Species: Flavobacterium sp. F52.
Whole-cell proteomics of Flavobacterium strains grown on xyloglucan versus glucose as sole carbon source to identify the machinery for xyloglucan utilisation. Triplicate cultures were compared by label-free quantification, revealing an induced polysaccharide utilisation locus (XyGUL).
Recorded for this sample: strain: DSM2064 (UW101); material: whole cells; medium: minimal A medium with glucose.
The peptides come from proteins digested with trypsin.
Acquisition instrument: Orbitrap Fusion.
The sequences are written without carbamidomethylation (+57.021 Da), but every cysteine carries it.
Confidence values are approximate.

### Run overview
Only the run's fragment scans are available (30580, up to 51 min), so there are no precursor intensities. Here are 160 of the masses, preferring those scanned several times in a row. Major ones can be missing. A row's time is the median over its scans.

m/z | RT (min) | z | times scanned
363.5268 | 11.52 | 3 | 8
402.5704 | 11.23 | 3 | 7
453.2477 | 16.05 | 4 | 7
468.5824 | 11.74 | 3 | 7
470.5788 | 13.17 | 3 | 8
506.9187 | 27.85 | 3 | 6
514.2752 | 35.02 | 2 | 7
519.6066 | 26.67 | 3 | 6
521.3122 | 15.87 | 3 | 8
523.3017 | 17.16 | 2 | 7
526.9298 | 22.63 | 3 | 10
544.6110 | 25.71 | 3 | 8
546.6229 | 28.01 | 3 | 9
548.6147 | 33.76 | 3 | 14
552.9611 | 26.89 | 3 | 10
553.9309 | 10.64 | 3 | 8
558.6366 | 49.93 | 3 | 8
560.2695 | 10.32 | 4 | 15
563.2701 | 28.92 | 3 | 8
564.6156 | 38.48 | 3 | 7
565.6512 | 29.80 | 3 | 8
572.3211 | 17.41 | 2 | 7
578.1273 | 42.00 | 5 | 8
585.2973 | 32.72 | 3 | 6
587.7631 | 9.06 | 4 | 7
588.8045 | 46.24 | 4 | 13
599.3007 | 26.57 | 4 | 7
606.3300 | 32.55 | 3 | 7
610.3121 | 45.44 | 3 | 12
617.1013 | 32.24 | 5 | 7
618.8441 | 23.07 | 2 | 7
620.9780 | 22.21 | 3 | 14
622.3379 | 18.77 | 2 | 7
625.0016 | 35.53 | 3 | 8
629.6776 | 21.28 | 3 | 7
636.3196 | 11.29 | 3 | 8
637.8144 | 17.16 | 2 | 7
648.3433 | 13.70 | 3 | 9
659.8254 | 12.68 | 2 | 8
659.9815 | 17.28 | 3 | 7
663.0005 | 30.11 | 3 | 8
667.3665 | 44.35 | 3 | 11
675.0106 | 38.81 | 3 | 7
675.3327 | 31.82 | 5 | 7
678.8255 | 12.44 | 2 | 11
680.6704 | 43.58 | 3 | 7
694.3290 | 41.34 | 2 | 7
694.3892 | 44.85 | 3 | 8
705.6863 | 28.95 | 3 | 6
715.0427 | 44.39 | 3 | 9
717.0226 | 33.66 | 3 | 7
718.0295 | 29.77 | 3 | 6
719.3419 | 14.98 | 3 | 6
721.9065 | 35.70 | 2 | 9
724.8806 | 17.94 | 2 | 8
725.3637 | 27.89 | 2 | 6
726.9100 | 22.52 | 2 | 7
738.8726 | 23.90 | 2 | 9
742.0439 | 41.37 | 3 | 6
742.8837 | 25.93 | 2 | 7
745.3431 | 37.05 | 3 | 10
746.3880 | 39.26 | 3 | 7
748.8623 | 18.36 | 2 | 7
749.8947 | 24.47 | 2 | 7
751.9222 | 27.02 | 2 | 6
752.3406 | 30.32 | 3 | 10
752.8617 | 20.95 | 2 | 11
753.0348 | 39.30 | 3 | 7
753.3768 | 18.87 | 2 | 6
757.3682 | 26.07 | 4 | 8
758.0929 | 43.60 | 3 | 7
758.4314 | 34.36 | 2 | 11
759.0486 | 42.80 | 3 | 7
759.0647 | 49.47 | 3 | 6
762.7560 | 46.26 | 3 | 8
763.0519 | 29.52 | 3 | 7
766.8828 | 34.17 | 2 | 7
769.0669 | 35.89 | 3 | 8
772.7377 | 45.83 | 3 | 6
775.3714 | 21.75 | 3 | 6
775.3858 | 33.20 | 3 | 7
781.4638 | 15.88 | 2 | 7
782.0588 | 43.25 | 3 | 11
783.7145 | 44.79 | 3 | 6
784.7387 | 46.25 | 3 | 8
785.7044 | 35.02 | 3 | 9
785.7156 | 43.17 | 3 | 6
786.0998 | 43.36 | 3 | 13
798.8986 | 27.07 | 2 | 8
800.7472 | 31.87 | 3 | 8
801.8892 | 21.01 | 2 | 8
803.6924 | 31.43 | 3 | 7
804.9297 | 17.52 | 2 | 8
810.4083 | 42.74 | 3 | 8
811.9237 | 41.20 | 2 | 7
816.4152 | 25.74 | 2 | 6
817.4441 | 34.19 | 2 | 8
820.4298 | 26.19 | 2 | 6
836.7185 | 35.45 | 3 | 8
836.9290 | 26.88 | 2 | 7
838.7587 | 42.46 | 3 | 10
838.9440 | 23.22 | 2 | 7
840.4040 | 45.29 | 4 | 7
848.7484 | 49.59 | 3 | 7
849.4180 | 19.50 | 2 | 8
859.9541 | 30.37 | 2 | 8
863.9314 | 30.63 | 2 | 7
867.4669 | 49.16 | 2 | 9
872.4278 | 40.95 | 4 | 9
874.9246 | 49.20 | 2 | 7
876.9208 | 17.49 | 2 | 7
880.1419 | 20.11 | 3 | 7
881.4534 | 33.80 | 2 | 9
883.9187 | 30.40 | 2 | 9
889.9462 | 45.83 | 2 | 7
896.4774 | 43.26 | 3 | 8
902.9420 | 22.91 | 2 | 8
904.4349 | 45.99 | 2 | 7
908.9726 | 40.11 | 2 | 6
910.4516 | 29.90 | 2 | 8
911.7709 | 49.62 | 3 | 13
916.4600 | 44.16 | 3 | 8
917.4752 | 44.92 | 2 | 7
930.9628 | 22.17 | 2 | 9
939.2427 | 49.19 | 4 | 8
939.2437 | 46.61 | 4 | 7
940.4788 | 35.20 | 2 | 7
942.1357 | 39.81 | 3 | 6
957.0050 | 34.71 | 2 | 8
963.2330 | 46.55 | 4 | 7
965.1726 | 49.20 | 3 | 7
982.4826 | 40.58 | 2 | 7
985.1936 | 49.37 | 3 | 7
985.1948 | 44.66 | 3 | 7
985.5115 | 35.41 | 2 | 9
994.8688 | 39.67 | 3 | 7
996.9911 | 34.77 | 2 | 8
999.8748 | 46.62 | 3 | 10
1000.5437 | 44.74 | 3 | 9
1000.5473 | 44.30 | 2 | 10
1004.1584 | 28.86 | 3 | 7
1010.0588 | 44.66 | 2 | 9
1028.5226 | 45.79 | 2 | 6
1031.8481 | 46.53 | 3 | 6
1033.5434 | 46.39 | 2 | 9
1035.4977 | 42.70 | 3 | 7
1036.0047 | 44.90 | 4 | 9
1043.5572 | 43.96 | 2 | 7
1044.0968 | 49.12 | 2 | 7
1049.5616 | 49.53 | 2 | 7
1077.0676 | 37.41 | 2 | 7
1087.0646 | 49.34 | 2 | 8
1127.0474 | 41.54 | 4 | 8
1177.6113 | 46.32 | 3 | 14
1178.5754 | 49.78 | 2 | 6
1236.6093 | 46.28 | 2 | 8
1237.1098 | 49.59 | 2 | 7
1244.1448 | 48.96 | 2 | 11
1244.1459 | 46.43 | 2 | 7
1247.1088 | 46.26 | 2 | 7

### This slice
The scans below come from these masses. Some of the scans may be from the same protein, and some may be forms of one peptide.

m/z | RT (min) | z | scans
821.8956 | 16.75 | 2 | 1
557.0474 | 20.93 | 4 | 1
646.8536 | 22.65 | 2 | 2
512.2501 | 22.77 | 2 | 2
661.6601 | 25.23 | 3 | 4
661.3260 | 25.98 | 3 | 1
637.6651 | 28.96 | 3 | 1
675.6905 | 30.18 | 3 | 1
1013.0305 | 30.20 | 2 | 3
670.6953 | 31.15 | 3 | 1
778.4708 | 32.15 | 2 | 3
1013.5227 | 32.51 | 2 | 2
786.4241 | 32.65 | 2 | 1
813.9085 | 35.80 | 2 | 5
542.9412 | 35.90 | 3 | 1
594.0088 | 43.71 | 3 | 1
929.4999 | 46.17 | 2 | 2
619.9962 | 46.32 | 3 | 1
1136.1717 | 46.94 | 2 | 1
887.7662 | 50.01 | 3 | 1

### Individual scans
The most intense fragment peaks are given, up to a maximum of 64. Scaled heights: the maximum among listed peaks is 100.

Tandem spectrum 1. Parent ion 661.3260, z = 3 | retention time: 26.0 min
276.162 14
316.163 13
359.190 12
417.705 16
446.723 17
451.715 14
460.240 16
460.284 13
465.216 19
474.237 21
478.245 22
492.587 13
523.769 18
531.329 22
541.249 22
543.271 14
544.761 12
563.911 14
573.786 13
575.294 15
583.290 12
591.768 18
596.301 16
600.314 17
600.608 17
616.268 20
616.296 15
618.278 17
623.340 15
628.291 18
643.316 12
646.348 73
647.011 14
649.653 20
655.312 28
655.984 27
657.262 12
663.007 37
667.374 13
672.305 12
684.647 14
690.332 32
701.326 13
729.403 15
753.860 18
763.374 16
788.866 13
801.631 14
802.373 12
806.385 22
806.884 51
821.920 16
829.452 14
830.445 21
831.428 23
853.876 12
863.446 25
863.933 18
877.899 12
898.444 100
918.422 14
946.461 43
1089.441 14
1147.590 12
Peak assignments: y2 +TR 276.16; y4 +LA 460.28; y5 +A 531.33; y6 +D 646.35; y8 +GQ 831.43; b3 +TKE 359.19; b4 +T 460.24; b6 +TE 690.33; b5-H2O 543.27; b6-H2O 672.31
Putative peptide: TKETTEFTVNGQDALATR (prob. 90%)

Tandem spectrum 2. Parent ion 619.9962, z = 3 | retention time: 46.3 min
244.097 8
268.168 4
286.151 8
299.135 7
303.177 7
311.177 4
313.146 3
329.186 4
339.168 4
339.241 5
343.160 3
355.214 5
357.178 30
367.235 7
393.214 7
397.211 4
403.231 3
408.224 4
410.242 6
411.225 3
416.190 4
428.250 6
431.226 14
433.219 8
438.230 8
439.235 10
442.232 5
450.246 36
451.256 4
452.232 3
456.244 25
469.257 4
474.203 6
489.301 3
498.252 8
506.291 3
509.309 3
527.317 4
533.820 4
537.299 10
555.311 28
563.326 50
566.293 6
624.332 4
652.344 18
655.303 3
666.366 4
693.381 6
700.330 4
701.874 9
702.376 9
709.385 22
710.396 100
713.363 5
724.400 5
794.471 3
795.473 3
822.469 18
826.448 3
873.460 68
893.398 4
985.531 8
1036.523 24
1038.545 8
Peak assignments: y2 +QR 303.18; y3 +F 450.25; y4 +I 563.33; y5 +F 710.40; y6 +Y 873.46; y7 +Y 1036.52; y10++ +PGI 652.34; y11++ +V 701.87; b3 +ENI 357.18; b4 +V 456.24; b5 +V 555.31; b7 +PG 709.39; b8 +I 822.47; b9 +Y 985.53; y2-NH3 286.15; y3-NH3 433.22; b3-H2O 339.17; b4-H2O 438.23; b5-H2O 537.30; a3 329.19; a4 428.25; a5 527.32; a8 794.47; internal VPGI 367.24; internal FIF 408.22; internal PGIY 431.23; internal YYF 474.20; y11++ isotope 702.38
Putative peptide: ENIVVPGIYYFIFQR (prob. 90%)
From: ACT_7 domain containing protein (BB050_01407, A0A1G5BJH3, Flavobacterium anhuiense)

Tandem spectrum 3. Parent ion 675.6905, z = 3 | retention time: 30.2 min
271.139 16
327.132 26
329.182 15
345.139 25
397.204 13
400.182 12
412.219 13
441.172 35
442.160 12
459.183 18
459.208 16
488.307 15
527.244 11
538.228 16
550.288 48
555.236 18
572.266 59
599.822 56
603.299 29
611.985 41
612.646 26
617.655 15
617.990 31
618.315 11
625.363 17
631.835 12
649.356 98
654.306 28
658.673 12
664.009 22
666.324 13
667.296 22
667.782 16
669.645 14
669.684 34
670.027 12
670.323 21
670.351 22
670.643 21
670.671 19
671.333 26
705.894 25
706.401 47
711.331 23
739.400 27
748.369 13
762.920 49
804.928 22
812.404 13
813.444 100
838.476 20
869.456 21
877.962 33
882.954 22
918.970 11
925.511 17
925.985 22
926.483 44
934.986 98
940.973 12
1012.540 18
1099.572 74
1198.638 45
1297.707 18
Peak assignments: y4 488.31; y5 +H 625.36; y6 +N 739.40; y7 +V 838.48; y8 +S 925.51; y9 +S 1012.54; y10 +S 1099.57; y10++ 550.29; y11 +V 1198.64; y11++ 599.82; y12 +V 1297.71; y12++ 649.36; y13++ +I 705.89; y14++ +N 762.92; y15++ +T 813.44; y16++ +E 877.96; y17++ +N 934.99; b3 +GVN 271.14; b4 +E 400.18; b9 926.48; y15-NH3++ 804.93; y16-NH3++ 869.46; y17-H2O++ 925.99; b7-NH3 711.33; p-H2O+++ 669.68; internal TNI 329.18; internal NET 345.14; internal NETN 459.18
Putative peptide: GVNETNIVVSSSVNHLVEK (prob. 99%)
From: ACT_7 domain containing protein (BB050_01407, A0A1G5BJH3, Flavobacterium anhuiense)

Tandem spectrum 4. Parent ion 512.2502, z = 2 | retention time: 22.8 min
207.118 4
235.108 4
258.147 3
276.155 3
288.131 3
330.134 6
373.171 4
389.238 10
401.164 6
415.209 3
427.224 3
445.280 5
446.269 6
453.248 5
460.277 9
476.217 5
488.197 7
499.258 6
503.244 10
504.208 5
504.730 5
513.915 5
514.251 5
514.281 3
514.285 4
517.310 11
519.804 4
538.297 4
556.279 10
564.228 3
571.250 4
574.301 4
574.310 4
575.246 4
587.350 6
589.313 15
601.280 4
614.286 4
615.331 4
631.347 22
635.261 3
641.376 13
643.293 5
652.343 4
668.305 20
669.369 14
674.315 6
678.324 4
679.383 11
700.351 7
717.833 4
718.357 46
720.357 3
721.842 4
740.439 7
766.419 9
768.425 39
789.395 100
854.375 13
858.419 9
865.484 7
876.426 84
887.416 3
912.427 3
Peak assignments: y2 +EK 276.16; y3 +L 389.24; y4 +A 460.28; y5 +E 589.31; y6 +E 718.36; y7 +A 789.40; y8 +S 876.43; b2 +FS 235.11; b5 +AEE 564.23; b6 +A 635.26; y2-H2O 258.15; y6-H2O 700.35; y8-H2O 858.42; b3-H2O 288.13; p-H2O++ 503.24; internal AEEA 401.16
Putative peptide: FSAEEALEK (prob. 99%)

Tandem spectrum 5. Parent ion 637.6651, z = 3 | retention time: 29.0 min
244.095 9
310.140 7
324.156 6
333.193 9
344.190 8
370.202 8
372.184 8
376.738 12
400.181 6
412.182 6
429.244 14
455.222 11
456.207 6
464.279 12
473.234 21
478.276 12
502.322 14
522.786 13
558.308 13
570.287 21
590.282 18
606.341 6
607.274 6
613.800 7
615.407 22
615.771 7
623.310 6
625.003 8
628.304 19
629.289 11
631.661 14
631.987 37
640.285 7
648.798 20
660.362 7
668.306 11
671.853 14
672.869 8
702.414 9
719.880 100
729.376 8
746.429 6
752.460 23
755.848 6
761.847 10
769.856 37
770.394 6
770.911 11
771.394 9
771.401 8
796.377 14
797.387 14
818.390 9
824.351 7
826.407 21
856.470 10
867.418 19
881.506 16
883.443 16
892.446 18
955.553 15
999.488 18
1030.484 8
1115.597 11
Peak assignments: y4 502.32; y5 +L 615.41; y6 +H 752.46; y6++ 376.74; y7 +E 881.51; y8++ +Y 522.79; y9 +A 1115.60; y9++ 558.31; y12++ +PPE 719.88; y13++ +T 770.39; b3 +KNE 372.18; b4 +T 473.23; b5 +P 570.29; b7 +PE 796.38; b8 +A 867.42; b9 +Y 1030.48; b11++ +EH 648.80; b13++ +LE 769.86; b14++ +L 826.41; y15-NH3++ 883.44; b4-H2O 455.22; b4-NH3 456.21; b11-NH3++ 640.29; a3 344.19; p-H2O+++ 631.66; p-NH3+++ 631.99; internal PPE 324.16; b7 isotope 797.39
Putative peptide: KNETPPEAYEHLELLK (prob. 99%)

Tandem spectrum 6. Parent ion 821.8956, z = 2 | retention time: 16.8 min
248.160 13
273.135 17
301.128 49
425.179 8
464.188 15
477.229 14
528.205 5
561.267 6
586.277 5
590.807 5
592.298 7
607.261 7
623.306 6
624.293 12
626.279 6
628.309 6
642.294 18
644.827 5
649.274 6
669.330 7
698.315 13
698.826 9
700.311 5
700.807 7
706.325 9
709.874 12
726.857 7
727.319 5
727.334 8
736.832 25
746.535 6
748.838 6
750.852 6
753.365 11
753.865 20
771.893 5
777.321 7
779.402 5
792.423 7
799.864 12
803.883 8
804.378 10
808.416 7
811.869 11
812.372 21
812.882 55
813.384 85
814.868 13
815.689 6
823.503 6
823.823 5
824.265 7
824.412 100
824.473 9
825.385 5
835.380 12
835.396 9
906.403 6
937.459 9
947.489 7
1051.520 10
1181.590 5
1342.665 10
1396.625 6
Peak assignments: y2 +TK 248.16; y4 +ND 477.23; y5 +F 624.29; y7 +AL 808.42; y8 +E 937.46; y9 +N 1051.52; y11 +YK 1342.67; y12++ +Y 753.37; b2 +HY 301.13; b3 +Y 464.19; b4 +K 592.30; b5 +N 706.33; b6 +E 835.38; b7 +A 906.40; b11++ 698.32; b12++ +T 748.84; y5-NH3 607.26; a2 273.14; p-H2O++ 812.88; p-NH3++ 813.38; y12++ isotope 753.87
Putative peptide: HYYKNEALFNDTK (prob. 99%)

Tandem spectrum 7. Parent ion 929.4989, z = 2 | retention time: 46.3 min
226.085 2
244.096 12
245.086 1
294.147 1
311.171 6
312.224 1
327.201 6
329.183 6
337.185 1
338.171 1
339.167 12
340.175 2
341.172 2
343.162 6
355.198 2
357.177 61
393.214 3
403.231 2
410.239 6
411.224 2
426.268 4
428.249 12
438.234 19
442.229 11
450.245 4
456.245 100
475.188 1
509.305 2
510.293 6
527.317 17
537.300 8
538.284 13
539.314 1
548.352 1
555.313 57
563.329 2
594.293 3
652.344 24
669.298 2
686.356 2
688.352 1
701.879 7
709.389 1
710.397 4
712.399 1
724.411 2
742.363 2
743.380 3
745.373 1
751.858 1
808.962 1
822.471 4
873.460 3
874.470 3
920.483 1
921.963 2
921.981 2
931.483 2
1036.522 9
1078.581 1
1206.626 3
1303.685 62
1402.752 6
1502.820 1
Same neutral mass as scan 2, in a different charge state and at about the same time. Shared peaks include scan 2's b8, y3, y4, y5, y6, y7, y10++ and y11++.
Peak assignments: y3 +FQR 450.25; y4 +I 563.33; y5 +F 710.40; y6 +Y 873.46; y7 +Y 1036.52; y9 +GI 1206.63; y10 +P 1303.69; y10++ 652.34; y11 +V 1402.75; y11++ 701.88; b2 +EN 244.10; b3 +I 357.18; b4 +V 456.25; b5 +V 555.31; b7 +PG 709.39; b8 +I 822.47; b3-H2O 339.17; b4-H2O 438.23; b5-H2O 537.30; b5-NH3 538.28; a3 329.18; a4 428.25; a5 527.32; p-H2O++ 920.48; internal NIV 327.20; internal NIVV 426.27; internal PGIYY 594.29
Putative peptide: ENIVVPGIYYFIFQR (prob. 99%)
From: ACT_7 domain containing protein (BB050_01407, A0A1G5BJH3, Flavobacterium anhuiense)

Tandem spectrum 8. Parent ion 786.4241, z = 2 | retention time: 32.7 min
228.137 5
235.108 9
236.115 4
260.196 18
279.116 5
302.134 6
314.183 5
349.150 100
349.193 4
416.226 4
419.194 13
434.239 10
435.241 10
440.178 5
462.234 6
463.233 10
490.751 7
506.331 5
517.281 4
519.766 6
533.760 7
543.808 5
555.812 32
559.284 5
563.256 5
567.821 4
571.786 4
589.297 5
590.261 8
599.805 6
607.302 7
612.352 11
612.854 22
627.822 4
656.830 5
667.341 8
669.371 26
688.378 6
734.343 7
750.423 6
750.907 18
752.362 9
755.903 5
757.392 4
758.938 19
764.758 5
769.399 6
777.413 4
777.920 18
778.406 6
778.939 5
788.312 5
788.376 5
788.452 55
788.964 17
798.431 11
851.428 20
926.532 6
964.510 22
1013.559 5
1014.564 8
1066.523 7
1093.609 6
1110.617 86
Peak assignments: y2 +LK 260.20; y4 +FV 506.33; y6 +EY 798.43; y7 +K 926.53; y8 +S 1013.56; y9 +P 1110.62; y9++ 555.81; y10++ +L 612.35; y11++ +N 669.37; y12++ +Y 750.91; b2 +AY 235.11; b3 +N 349.15; b4 +L 462.23; b5 +P 559.28; b9 1066.52; b9++ 533.76; b10++ +F 607.30; b11++ +V 656.83; y9-NH3 1093.61; b7-NH3 757.39; a4 434.24; p-H2O++ 777.41; p-NH3++ 777.92; internal EYF 440.18; internal PSKEYF 752.36
Putative peptide: AYNLPSKEYFVLK (prob. 99%)
From: Peptidase S9B dipeptidylpeptidase IV subunit (NU08_1023, A0A444W2Z9, Flavobacterium anhuiense)

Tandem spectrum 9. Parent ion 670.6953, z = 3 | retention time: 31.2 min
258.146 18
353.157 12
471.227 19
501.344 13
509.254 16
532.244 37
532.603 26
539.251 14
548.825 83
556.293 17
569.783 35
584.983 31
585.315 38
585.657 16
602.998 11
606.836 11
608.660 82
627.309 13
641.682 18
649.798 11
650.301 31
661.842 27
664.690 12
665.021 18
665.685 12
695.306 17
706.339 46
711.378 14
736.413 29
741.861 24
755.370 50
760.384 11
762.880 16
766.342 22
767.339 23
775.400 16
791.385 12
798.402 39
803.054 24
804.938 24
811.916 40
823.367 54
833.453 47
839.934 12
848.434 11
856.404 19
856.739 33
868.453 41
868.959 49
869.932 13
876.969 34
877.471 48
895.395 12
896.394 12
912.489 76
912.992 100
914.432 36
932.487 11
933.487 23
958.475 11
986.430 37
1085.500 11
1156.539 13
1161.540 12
Peak assignments: y4 501.34; y9++ 548.83; y12++ +FID 736.41; y13++ +H 804.94; y14++ +G 833.45; y15++ +S 876.97; y15+++ 584.98; y16++ +A 912.49; y16+++ 608.66; y17+++ +V 641.68; b3 +SVA 258.15; b6 +SGH 539.25; b9 +FID 914.43; b14++ 755.37; b15++ +L 811.92; b16++ +I 868.45; b17++ +Q 932.49; p-H2O+++ 664.69; p-NH3+++ 665.02; internal ASGH 353.16; y15+++ isotope 585.32; b16++ isotope 868.96; y15++ isotope 877.47; y16++ isotope 912.99
Putative peptide: SVASGHFIDNRPLDLIQK (prob. 99%)
From: Beta-lactamase (BB050_01423, A0AAC9GHR1, Flavobacterium anhuiense)
Probable co-eluting peptide: ICEAFRPVTAEHIAVYGAYNDQR/4 at m/z 670.83, with y4 532.24; y5 695.31; y6 766.34; y7 823.37; y8 986.43; y9 1085.50; y10 1156.54

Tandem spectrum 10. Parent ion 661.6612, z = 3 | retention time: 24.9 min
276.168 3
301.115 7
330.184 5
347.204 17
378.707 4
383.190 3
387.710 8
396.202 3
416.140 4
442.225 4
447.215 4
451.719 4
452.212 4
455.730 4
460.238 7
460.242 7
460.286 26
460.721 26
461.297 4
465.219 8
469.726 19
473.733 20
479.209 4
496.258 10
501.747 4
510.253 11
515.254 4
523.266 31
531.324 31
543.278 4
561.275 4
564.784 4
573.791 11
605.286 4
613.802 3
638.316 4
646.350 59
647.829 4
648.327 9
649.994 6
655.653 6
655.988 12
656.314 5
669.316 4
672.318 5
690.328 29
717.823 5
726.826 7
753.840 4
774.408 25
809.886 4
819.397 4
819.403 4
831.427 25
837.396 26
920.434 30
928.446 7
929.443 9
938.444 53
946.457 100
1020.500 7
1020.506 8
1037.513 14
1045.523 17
Compared with scan 1, this peptide measures about 1.01 Da heavier. Shared peaks include scan 1's b4, b6, y2, y4, y5, y6 and y8.
Peak assignments: y2 +TR 276.17; y3 +A 347.20; y4 +L 460.29; y5 +A 531.32; y6 +D 646.35; y7 +Q 774.41; y7++ 387.71; y8 +G 831.43; y9 +N[+0.9840] 946.46; y9++ 473.73; y10 +V 1045.52; y10++ 523.27; y11++ +T 573.79; b4 460.24; b6 +TE 690.33; b7 +F 837.40; b8 +T 938.44; b8++ 469.73; b9 +V 1037.51; b11++ +N[+0.9840]G 605.29; b12++ +Q 669.32; b13++ +D 726.83; y7-H2O++ 378.71; y9-H2O 928.45; y9-NH3++ 465.22; y11-H2O++ 564.78; y12-H2O++ 638.32; b4-H2O 442.23; b5-H2O 543.28; b6-H2O 672.32; b8-H2O 920.43; b8-H2O++ 460.72; b9-H2O++ 510.25; b13-H2O++ 717.82; b15-H2O++ 809.89; p-H2O+++ 655.65; p-NH3+++ 655.99; internal N[+0.9840]GQ 301.12; internal N[+0.9840]GQD 416.14; internal KETT 460.24; internal TTEF 479.21
Putative peptide: TKETTEFTVN[+0.9840]GQDALATR (prob. 99%)

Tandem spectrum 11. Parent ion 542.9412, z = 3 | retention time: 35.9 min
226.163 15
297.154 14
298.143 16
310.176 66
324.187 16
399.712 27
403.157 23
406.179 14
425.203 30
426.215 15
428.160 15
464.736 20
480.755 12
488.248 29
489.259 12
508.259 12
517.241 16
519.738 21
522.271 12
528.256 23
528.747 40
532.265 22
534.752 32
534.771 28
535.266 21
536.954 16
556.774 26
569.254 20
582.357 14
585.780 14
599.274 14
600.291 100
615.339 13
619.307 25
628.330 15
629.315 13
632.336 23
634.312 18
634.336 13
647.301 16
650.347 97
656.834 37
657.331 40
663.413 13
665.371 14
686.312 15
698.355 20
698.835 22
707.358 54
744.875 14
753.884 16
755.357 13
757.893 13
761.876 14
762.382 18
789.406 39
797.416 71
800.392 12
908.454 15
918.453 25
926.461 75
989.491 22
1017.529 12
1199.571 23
Peak assignments: y2 +YK 310.18; y3 +D 425.20; y5 +PK 650.35; y6 +F 797.42; y7 +E 926.46; y8++ +W 556.77; y9 +S 1199.57; y9++ 600.29; y10++ +L 656.83; y11++ +T 707.36; y5-H2O 632.34; y7-H2O 908.45; y11-H2O++ 698.36; y11-NH3++ 698.84; b3-H2O 297.15; b3-NH3 298.14; internal TLSW 488.25; y10++ isotope 657.33
Putative peptide: NVTLSWEFPKDYK (prob. 99%)

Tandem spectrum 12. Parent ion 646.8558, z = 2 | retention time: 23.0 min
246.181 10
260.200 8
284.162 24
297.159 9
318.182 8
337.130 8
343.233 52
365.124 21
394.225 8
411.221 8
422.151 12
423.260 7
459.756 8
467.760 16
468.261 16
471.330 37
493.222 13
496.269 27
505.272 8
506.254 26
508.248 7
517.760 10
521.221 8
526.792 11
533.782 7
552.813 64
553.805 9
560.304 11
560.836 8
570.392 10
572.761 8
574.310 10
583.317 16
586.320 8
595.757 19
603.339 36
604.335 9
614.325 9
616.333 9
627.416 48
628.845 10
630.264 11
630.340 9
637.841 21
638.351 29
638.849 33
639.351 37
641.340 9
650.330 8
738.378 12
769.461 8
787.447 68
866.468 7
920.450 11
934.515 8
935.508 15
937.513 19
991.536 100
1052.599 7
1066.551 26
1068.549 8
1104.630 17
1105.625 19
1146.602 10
Peak assignments: y2 +VK 246.18; y3 +P 343.23; y4 +K 471.33; y5 +V 570.39; y6 +G 627.42; y7 +C 787.45; y7++ 394.23; y8 +F 934.52; y8++ 467.76; y9 +G 991.54; y9++ 496.27; y10 +L 1104.63; y10++ 552.81; y11++ +T 603.34; b5 506.25; b11 1146.60; b3-H2O 284.16; p-H2O++ 637.84; p-NH3++ 638.35; internal LGF 318.18; internal GFC 365.12; internal GFCG 422.15; y8++ isotope 468.26; p-NH3++ isotope 638.85; p-NH3++ 2nd isotope 639.35; y10 isotope 1105.63
Putative peptide: STLGFCGVKPVK (prob. 99%)
Probable co-eluting peptide: KVEAWKEYLK/2 at m/z 647.36, with y3 423.26; b5 614.33; y6 866.47; y7 937.51; y8 1066.55

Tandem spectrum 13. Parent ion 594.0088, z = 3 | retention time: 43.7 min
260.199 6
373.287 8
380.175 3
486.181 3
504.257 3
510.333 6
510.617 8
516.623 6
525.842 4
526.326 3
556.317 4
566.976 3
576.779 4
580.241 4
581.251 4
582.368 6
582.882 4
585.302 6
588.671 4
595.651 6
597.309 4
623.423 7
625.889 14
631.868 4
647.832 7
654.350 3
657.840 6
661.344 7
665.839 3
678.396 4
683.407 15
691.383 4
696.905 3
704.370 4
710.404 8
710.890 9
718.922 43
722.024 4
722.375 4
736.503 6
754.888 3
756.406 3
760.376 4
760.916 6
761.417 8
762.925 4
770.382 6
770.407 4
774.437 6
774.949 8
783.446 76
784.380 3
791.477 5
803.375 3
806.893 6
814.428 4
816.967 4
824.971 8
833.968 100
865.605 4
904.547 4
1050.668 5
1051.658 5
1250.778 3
Peak assignments: y2 +LK 260.20; y3 +L 373.29; y4 +H 510.33; y5 +L 623.42; y6 +I 736.50; y9 +ADK 1050.67; y9++ 525.84; y10++ +I 582.37; y11 +S 1250.78; y11++ 625.89; y12++ +D 683.41; y13++ +A 718.92; y14++ +E 783.45; y15++ +T 833.97; y15+++ 556.32; b13++ 704.37; b14++ +L 760.92; y13-NH3++ 710.40; y14-H2O++ 774.44; y14-NH3++ 774.95; y15-H2O++ 824.97; b14++ isotope 761.42
Putative peptide: ITEADSIADKILHLLK (prob. 99%)

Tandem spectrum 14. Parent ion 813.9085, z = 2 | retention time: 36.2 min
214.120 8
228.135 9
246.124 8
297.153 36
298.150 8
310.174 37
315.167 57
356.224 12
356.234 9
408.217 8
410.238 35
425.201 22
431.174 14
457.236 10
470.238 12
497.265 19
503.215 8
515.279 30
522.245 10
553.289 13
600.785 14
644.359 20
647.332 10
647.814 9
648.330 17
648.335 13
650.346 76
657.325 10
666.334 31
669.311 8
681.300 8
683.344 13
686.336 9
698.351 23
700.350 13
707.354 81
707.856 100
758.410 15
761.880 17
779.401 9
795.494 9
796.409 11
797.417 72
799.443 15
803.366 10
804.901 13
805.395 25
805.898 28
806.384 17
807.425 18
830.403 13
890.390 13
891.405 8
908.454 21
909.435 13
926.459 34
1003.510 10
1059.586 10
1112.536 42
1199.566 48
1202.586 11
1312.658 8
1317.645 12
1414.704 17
Same neutral mass as scan 11, in a different charge state and at about the same time. Recurring here: scan 11's y2, y3, y5, y6, y7, y9 and y11++.
Peak assignments: y2 +YK 310.17; y3 +D 425.20; y4 +K 553.29; y5 +P 650.35; y6 +F 797.42; y7 +E 926.46; y8 +W 1112.54; y9 +S 1199.57; y10 +L 1312.66; y11++ +T 707.35; b2 +NV 214.12; b3 +T 315.17; b5 +LS 515.28; b7 +WE 830.40; b11 1317.65; y6-H2O 779.40; y7-H2O 908.45; y7-NH3 909.44; y10-H2O++ 647.81; y10-NH3++ 648.33; y11-H2O++ 698.35; b3-H2O 297.15; b4-H2O 410.24; b5-H2O 497.27; b6-H2O 683.34; p-H2O++ 804.90; p-NH3++ 805.40; y11++ isotope 707.86; p-NH3++ isotope 805.90
Putative peptide: NVTLSWEFPKDYK (prob. 99%)

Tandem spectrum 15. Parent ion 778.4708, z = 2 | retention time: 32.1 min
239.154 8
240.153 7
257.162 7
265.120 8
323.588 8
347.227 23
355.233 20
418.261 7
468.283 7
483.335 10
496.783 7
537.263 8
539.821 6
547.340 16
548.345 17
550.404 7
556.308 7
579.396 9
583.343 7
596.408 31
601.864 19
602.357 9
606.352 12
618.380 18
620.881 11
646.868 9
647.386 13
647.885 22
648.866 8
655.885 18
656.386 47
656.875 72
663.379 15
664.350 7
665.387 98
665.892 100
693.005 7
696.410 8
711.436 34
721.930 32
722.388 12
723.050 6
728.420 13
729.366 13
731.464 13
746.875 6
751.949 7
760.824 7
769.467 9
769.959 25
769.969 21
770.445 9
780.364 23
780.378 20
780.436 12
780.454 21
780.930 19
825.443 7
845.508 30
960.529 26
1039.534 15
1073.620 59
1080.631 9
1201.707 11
Peak assignments: y3 +TVK 347.23; y5 +SI 547.34; y6 +A 618.38; y7 +L 731.46; y8 +N 845.51; y9 +D 960.53; y10 +L 1073.62; y11 +K 1201.71; y12++ +Q 665.39; y13++ +I 721.93; b3 +LIQ 355.23; b5 +KL 596.41; b6 +D 711.44; b12++ 655.89; y12-H2O++ 656.39; y12-NH3++ 656.88; b9-NH3++ 496.78; b10-H2O++ 539.82; b13-H2O++ 696.41; p-H2O++ 769.47; p-NH3++ 769.96; y12++ isotope 665.89
Putative peptide: LIQKLDNLASITVK (prob. 99%)
From: ACT_7 domain containing protein (BB050_01407, A0A1G5BJH3, Flavobacterium anhuiense)

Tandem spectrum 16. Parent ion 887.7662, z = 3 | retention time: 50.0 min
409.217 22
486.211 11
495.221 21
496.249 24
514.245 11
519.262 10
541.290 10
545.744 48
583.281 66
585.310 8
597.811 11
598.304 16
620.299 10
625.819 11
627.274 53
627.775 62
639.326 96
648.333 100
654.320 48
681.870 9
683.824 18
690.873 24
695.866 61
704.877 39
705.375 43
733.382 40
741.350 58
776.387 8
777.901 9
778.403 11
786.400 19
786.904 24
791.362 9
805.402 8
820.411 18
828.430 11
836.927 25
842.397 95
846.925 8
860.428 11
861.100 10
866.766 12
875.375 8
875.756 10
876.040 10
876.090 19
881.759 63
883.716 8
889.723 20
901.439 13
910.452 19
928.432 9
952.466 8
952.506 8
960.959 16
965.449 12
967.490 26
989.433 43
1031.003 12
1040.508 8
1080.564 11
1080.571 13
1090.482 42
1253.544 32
Peak assignments: y3 +SFR 409.22; y4 +S 496.25; y5 +S 583.28; y6 +A 654.32; y7 +S 741.35; y8 +T 842.40; y9 +M[+15.9949] 989.43; y9++ 495.22; y10 +T 1090.48; y10++ 545.74; y11 +Y 1253.54; y11++ 627.27; y12++ +I 683.82; y14++ +NT 791.36; b4 519.26; b5 +T 620.30; b6 +I 733.38; b7 +S 820.41; b8 +F 967.49; b9 +I 1080.57; b10++ +N 597.81; b11++ +T 648.33; b12++ +I 704.88; b13++ +Y 786.40; b14++ +T 836.93; b15++ +M[+15.9949] 910.45; b16++ +T 960.96; y9-H2O++ 486.21; b11-H2O++ 639.33; b12-H2O++ 695.87; b13-NH3++ 777.90; b14-NH3++ 828.43; b15-H2O++ 901.44; b16-NH3++ 952.47; b18-H2O++ 1031.00; p-H2O+++ 881.76; y11++ isotope 627.78; b12++ isotope 705.38; b13-NH3++ isotope 778.40; b13++ isotope 786.90
Putative peptide: KENFTISFINTIYTM[+15.9949]TSASSSFR (prob. 99%)

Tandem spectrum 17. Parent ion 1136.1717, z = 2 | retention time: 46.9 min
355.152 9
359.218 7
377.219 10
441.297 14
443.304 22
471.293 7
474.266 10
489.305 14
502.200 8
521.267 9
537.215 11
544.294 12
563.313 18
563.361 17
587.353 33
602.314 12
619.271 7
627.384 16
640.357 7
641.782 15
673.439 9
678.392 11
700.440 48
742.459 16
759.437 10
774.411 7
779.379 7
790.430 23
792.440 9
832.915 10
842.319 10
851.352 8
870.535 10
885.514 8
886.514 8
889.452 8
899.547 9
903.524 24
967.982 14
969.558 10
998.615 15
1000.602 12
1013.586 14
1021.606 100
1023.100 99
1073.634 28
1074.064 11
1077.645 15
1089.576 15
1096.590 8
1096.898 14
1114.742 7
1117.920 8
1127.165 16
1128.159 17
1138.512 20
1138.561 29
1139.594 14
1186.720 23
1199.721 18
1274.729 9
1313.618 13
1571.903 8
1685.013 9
Peak assignments: y5 563.31; y7 +NL 790.43; y8 +I 903.52; y10 +GI 1073.63; y11 +L 1186.72; y15 1571.90; y16 +L 1685.01; y17++ +L 899.55; y19++ +PF 1021.61; b4 474.27; b5 +L 587.35; b6 +L 700.44; b8 +NA 885.51; b9 +L 998.62; y8-NH3 886.51; p-H2O++ 1127.17; internal PFLL 471.29
Putative peptide: TKPFLLNALSLGIINLTSLSR (prob. 99%)
From: ACT_7 domain containing protein (BB050_01407, A0A1G5BJH3, Flavobacterium anhuiense)

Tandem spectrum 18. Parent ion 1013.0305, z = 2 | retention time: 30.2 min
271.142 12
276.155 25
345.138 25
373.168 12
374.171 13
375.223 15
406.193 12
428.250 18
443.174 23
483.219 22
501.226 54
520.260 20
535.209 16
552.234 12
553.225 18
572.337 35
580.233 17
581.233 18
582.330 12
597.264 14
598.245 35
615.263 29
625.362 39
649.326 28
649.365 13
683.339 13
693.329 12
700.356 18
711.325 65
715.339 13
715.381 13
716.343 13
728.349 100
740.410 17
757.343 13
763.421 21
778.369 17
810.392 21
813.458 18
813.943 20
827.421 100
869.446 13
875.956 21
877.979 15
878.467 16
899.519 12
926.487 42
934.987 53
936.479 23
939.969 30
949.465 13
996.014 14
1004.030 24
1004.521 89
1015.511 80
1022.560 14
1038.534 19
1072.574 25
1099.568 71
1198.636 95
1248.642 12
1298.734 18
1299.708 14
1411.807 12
Same neutral mass as scan 3, in a different charge state and at about the same time. The peaks in common include that scan's b9, y5, y10, y11, y12++, y15++, y16++ and y17++.
Peak assignments: y2 +EK 276.16; y3 +V 375.22; y5 +HL 625.36; y10 1099.57; y11 +V 1198.64; y12++ +V 649.37; y15++ +TNI 813.46; y16++ +E 877.98; y17++ +N 934.99; b3 +GVN 271.14; b5 +ET 501.23; b6 +N 615.26; b7 +I 728.35; b8 +V 827.42; b9 +V 926.49; b18++ 939.97; y16-NH3++ 869.45; b5-H2O 483.22; b6-H2O 597.26; b6-NH3 598.25; b7-NH3 711.33; b8-NH3 810.39; a7 700.36; p-H2O++ 1004.03; p-NH3++ 1004.52; internal NET 345.14; internal TNIV 428.25
Putative peptide: GVNETNIVVSSSVNHLVEK (prob. 99%)
From: ACT_7 domain containing protein (BB050_01407, A0A1G5BJH3, Flavobacterium anhuiense)

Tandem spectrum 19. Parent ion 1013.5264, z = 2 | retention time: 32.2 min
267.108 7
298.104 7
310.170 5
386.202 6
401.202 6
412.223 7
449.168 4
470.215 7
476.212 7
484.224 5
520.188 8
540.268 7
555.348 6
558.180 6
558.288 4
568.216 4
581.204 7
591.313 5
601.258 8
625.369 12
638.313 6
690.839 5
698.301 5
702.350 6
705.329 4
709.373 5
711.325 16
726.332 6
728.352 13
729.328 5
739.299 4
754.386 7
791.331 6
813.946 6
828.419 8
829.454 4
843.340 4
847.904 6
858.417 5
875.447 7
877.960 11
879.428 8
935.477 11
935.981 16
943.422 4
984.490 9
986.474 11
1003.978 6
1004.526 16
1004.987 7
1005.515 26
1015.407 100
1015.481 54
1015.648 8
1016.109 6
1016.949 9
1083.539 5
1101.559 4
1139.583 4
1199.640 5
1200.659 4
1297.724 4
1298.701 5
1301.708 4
Peak assignments: none
Putative peptide: no reliable match

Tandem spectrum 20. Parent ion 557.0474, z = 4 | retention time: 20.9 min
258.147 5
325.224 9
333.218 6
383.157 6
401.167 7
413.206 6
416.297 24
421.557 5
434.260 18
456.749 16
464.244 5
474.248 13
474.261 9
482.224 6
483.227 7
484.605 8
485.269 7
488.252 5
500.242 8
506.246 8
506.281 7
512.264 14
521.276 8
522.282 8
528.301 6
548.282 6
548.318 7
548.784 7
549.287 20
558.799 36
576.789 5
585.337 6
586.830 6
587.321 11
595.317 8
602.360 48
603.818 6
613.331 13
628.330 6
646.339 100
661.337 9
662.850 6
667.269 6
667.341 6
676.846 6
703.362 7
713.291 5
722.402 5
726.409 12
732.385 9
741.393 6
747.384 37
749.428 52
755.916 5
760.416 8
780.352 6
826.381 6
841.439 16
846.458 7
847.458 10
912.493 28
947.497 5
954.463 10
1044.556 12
Peak assignments: y3 +SVK 333.22; y4 +T 434.26; y5 +D 549.29; y6 +P 646.34; y7 +T 747.38; y8 +V 846.46; y9 +T 947.50; y9++ 474.26; y10 +P 1044.56; y11++ +K 586.83; y17+++ 628.33; b5 587.32; internal PDTS 401.17; internal VTPD 413.21; internal KDMI 488.25
Putative peptide: VKDMIEHSLKPTVTPDTSVK (prob. 99%)
Probable co-eluting peptide: AEYFADIRK/2 at m/z 556.79, with y3 416.30; y5 602.36; y6 749.43; y7 912.49

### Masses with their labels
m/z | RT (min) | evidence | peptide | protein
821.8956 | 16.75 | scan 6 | HYYKNEALFNDTK | -
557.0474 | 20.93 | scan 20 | VKDMIEHSLKPTVTPDTSVK | -
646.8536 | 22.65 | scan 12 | STLGFCGVKPVK | -
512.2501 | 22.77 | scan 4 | FSAEEALEK | -
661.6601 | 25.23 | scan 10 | TKETTEFTVN[+0.9840]GQDALATR | -
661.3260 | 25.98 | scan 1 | TKETTEFTVNGQDALATR | -
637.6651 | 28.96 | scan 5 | KNETPPEAYEHLELLK | -
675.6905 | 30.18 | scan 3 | GVNETNIVVSSSVNHLVEK | ACT_7 domain containing protein (A0A1G5BJH3)
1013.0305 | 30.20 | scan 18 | GVNETNIVVSSSVNHLVEK | ACT_7 domain containing protein (A0A1G5BJH3)
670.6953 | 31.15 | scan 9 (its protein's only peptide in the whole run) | SVASGHFIDNRPLDLIQK | Beta-lactamase (A0AAC9GHR1) (rests on one peptide)
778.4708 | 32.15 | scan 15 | LIQKLDNLASITVK | ACT_7 domain containing protein (A0A1G5BJH3)
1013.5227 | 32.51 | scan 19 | not assigned | -
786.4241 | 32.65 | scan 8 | AYNLPSKEYFVLK | Peptidase S9B dipeptidylpeptidase IV subunit (A0A444W2Z9)
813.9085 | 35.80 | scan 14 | NVTLSWEFPKDYK | -
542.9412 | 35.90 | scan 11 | NVTLSWEFPKDYK | -
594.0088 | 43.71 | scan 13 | ITEADSIADKILHLLK | -
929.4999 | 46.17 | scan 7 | ENIVVPGIYYFIFQR | ACT_7 domain containing protein (A0A1G5BJH3)
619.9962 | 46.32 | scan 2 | ENIVVPGIYYFIFQR | ACT_7 domain containing protein (A0A1G5BJH3)
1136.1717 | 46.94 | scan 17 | TKPFLLNALSLGIINLTSLSR | ACT_7 domain containing protein (A0A1G5BJH3)
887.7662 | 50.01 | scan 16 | KENFTISFINTIYTM[+15.9949]TSASSSFR | -

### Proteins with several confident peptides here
- Scans 2, 3, 7, 15, 17 and 18: 4 peptides of ACT_7 domain containing protein (BB050_01407, A0A1G5BJH3, Flavobacterium anhuiense). These scans cover residues 14-34, 123-141, 148-161 and 165-179 of its 218 residues.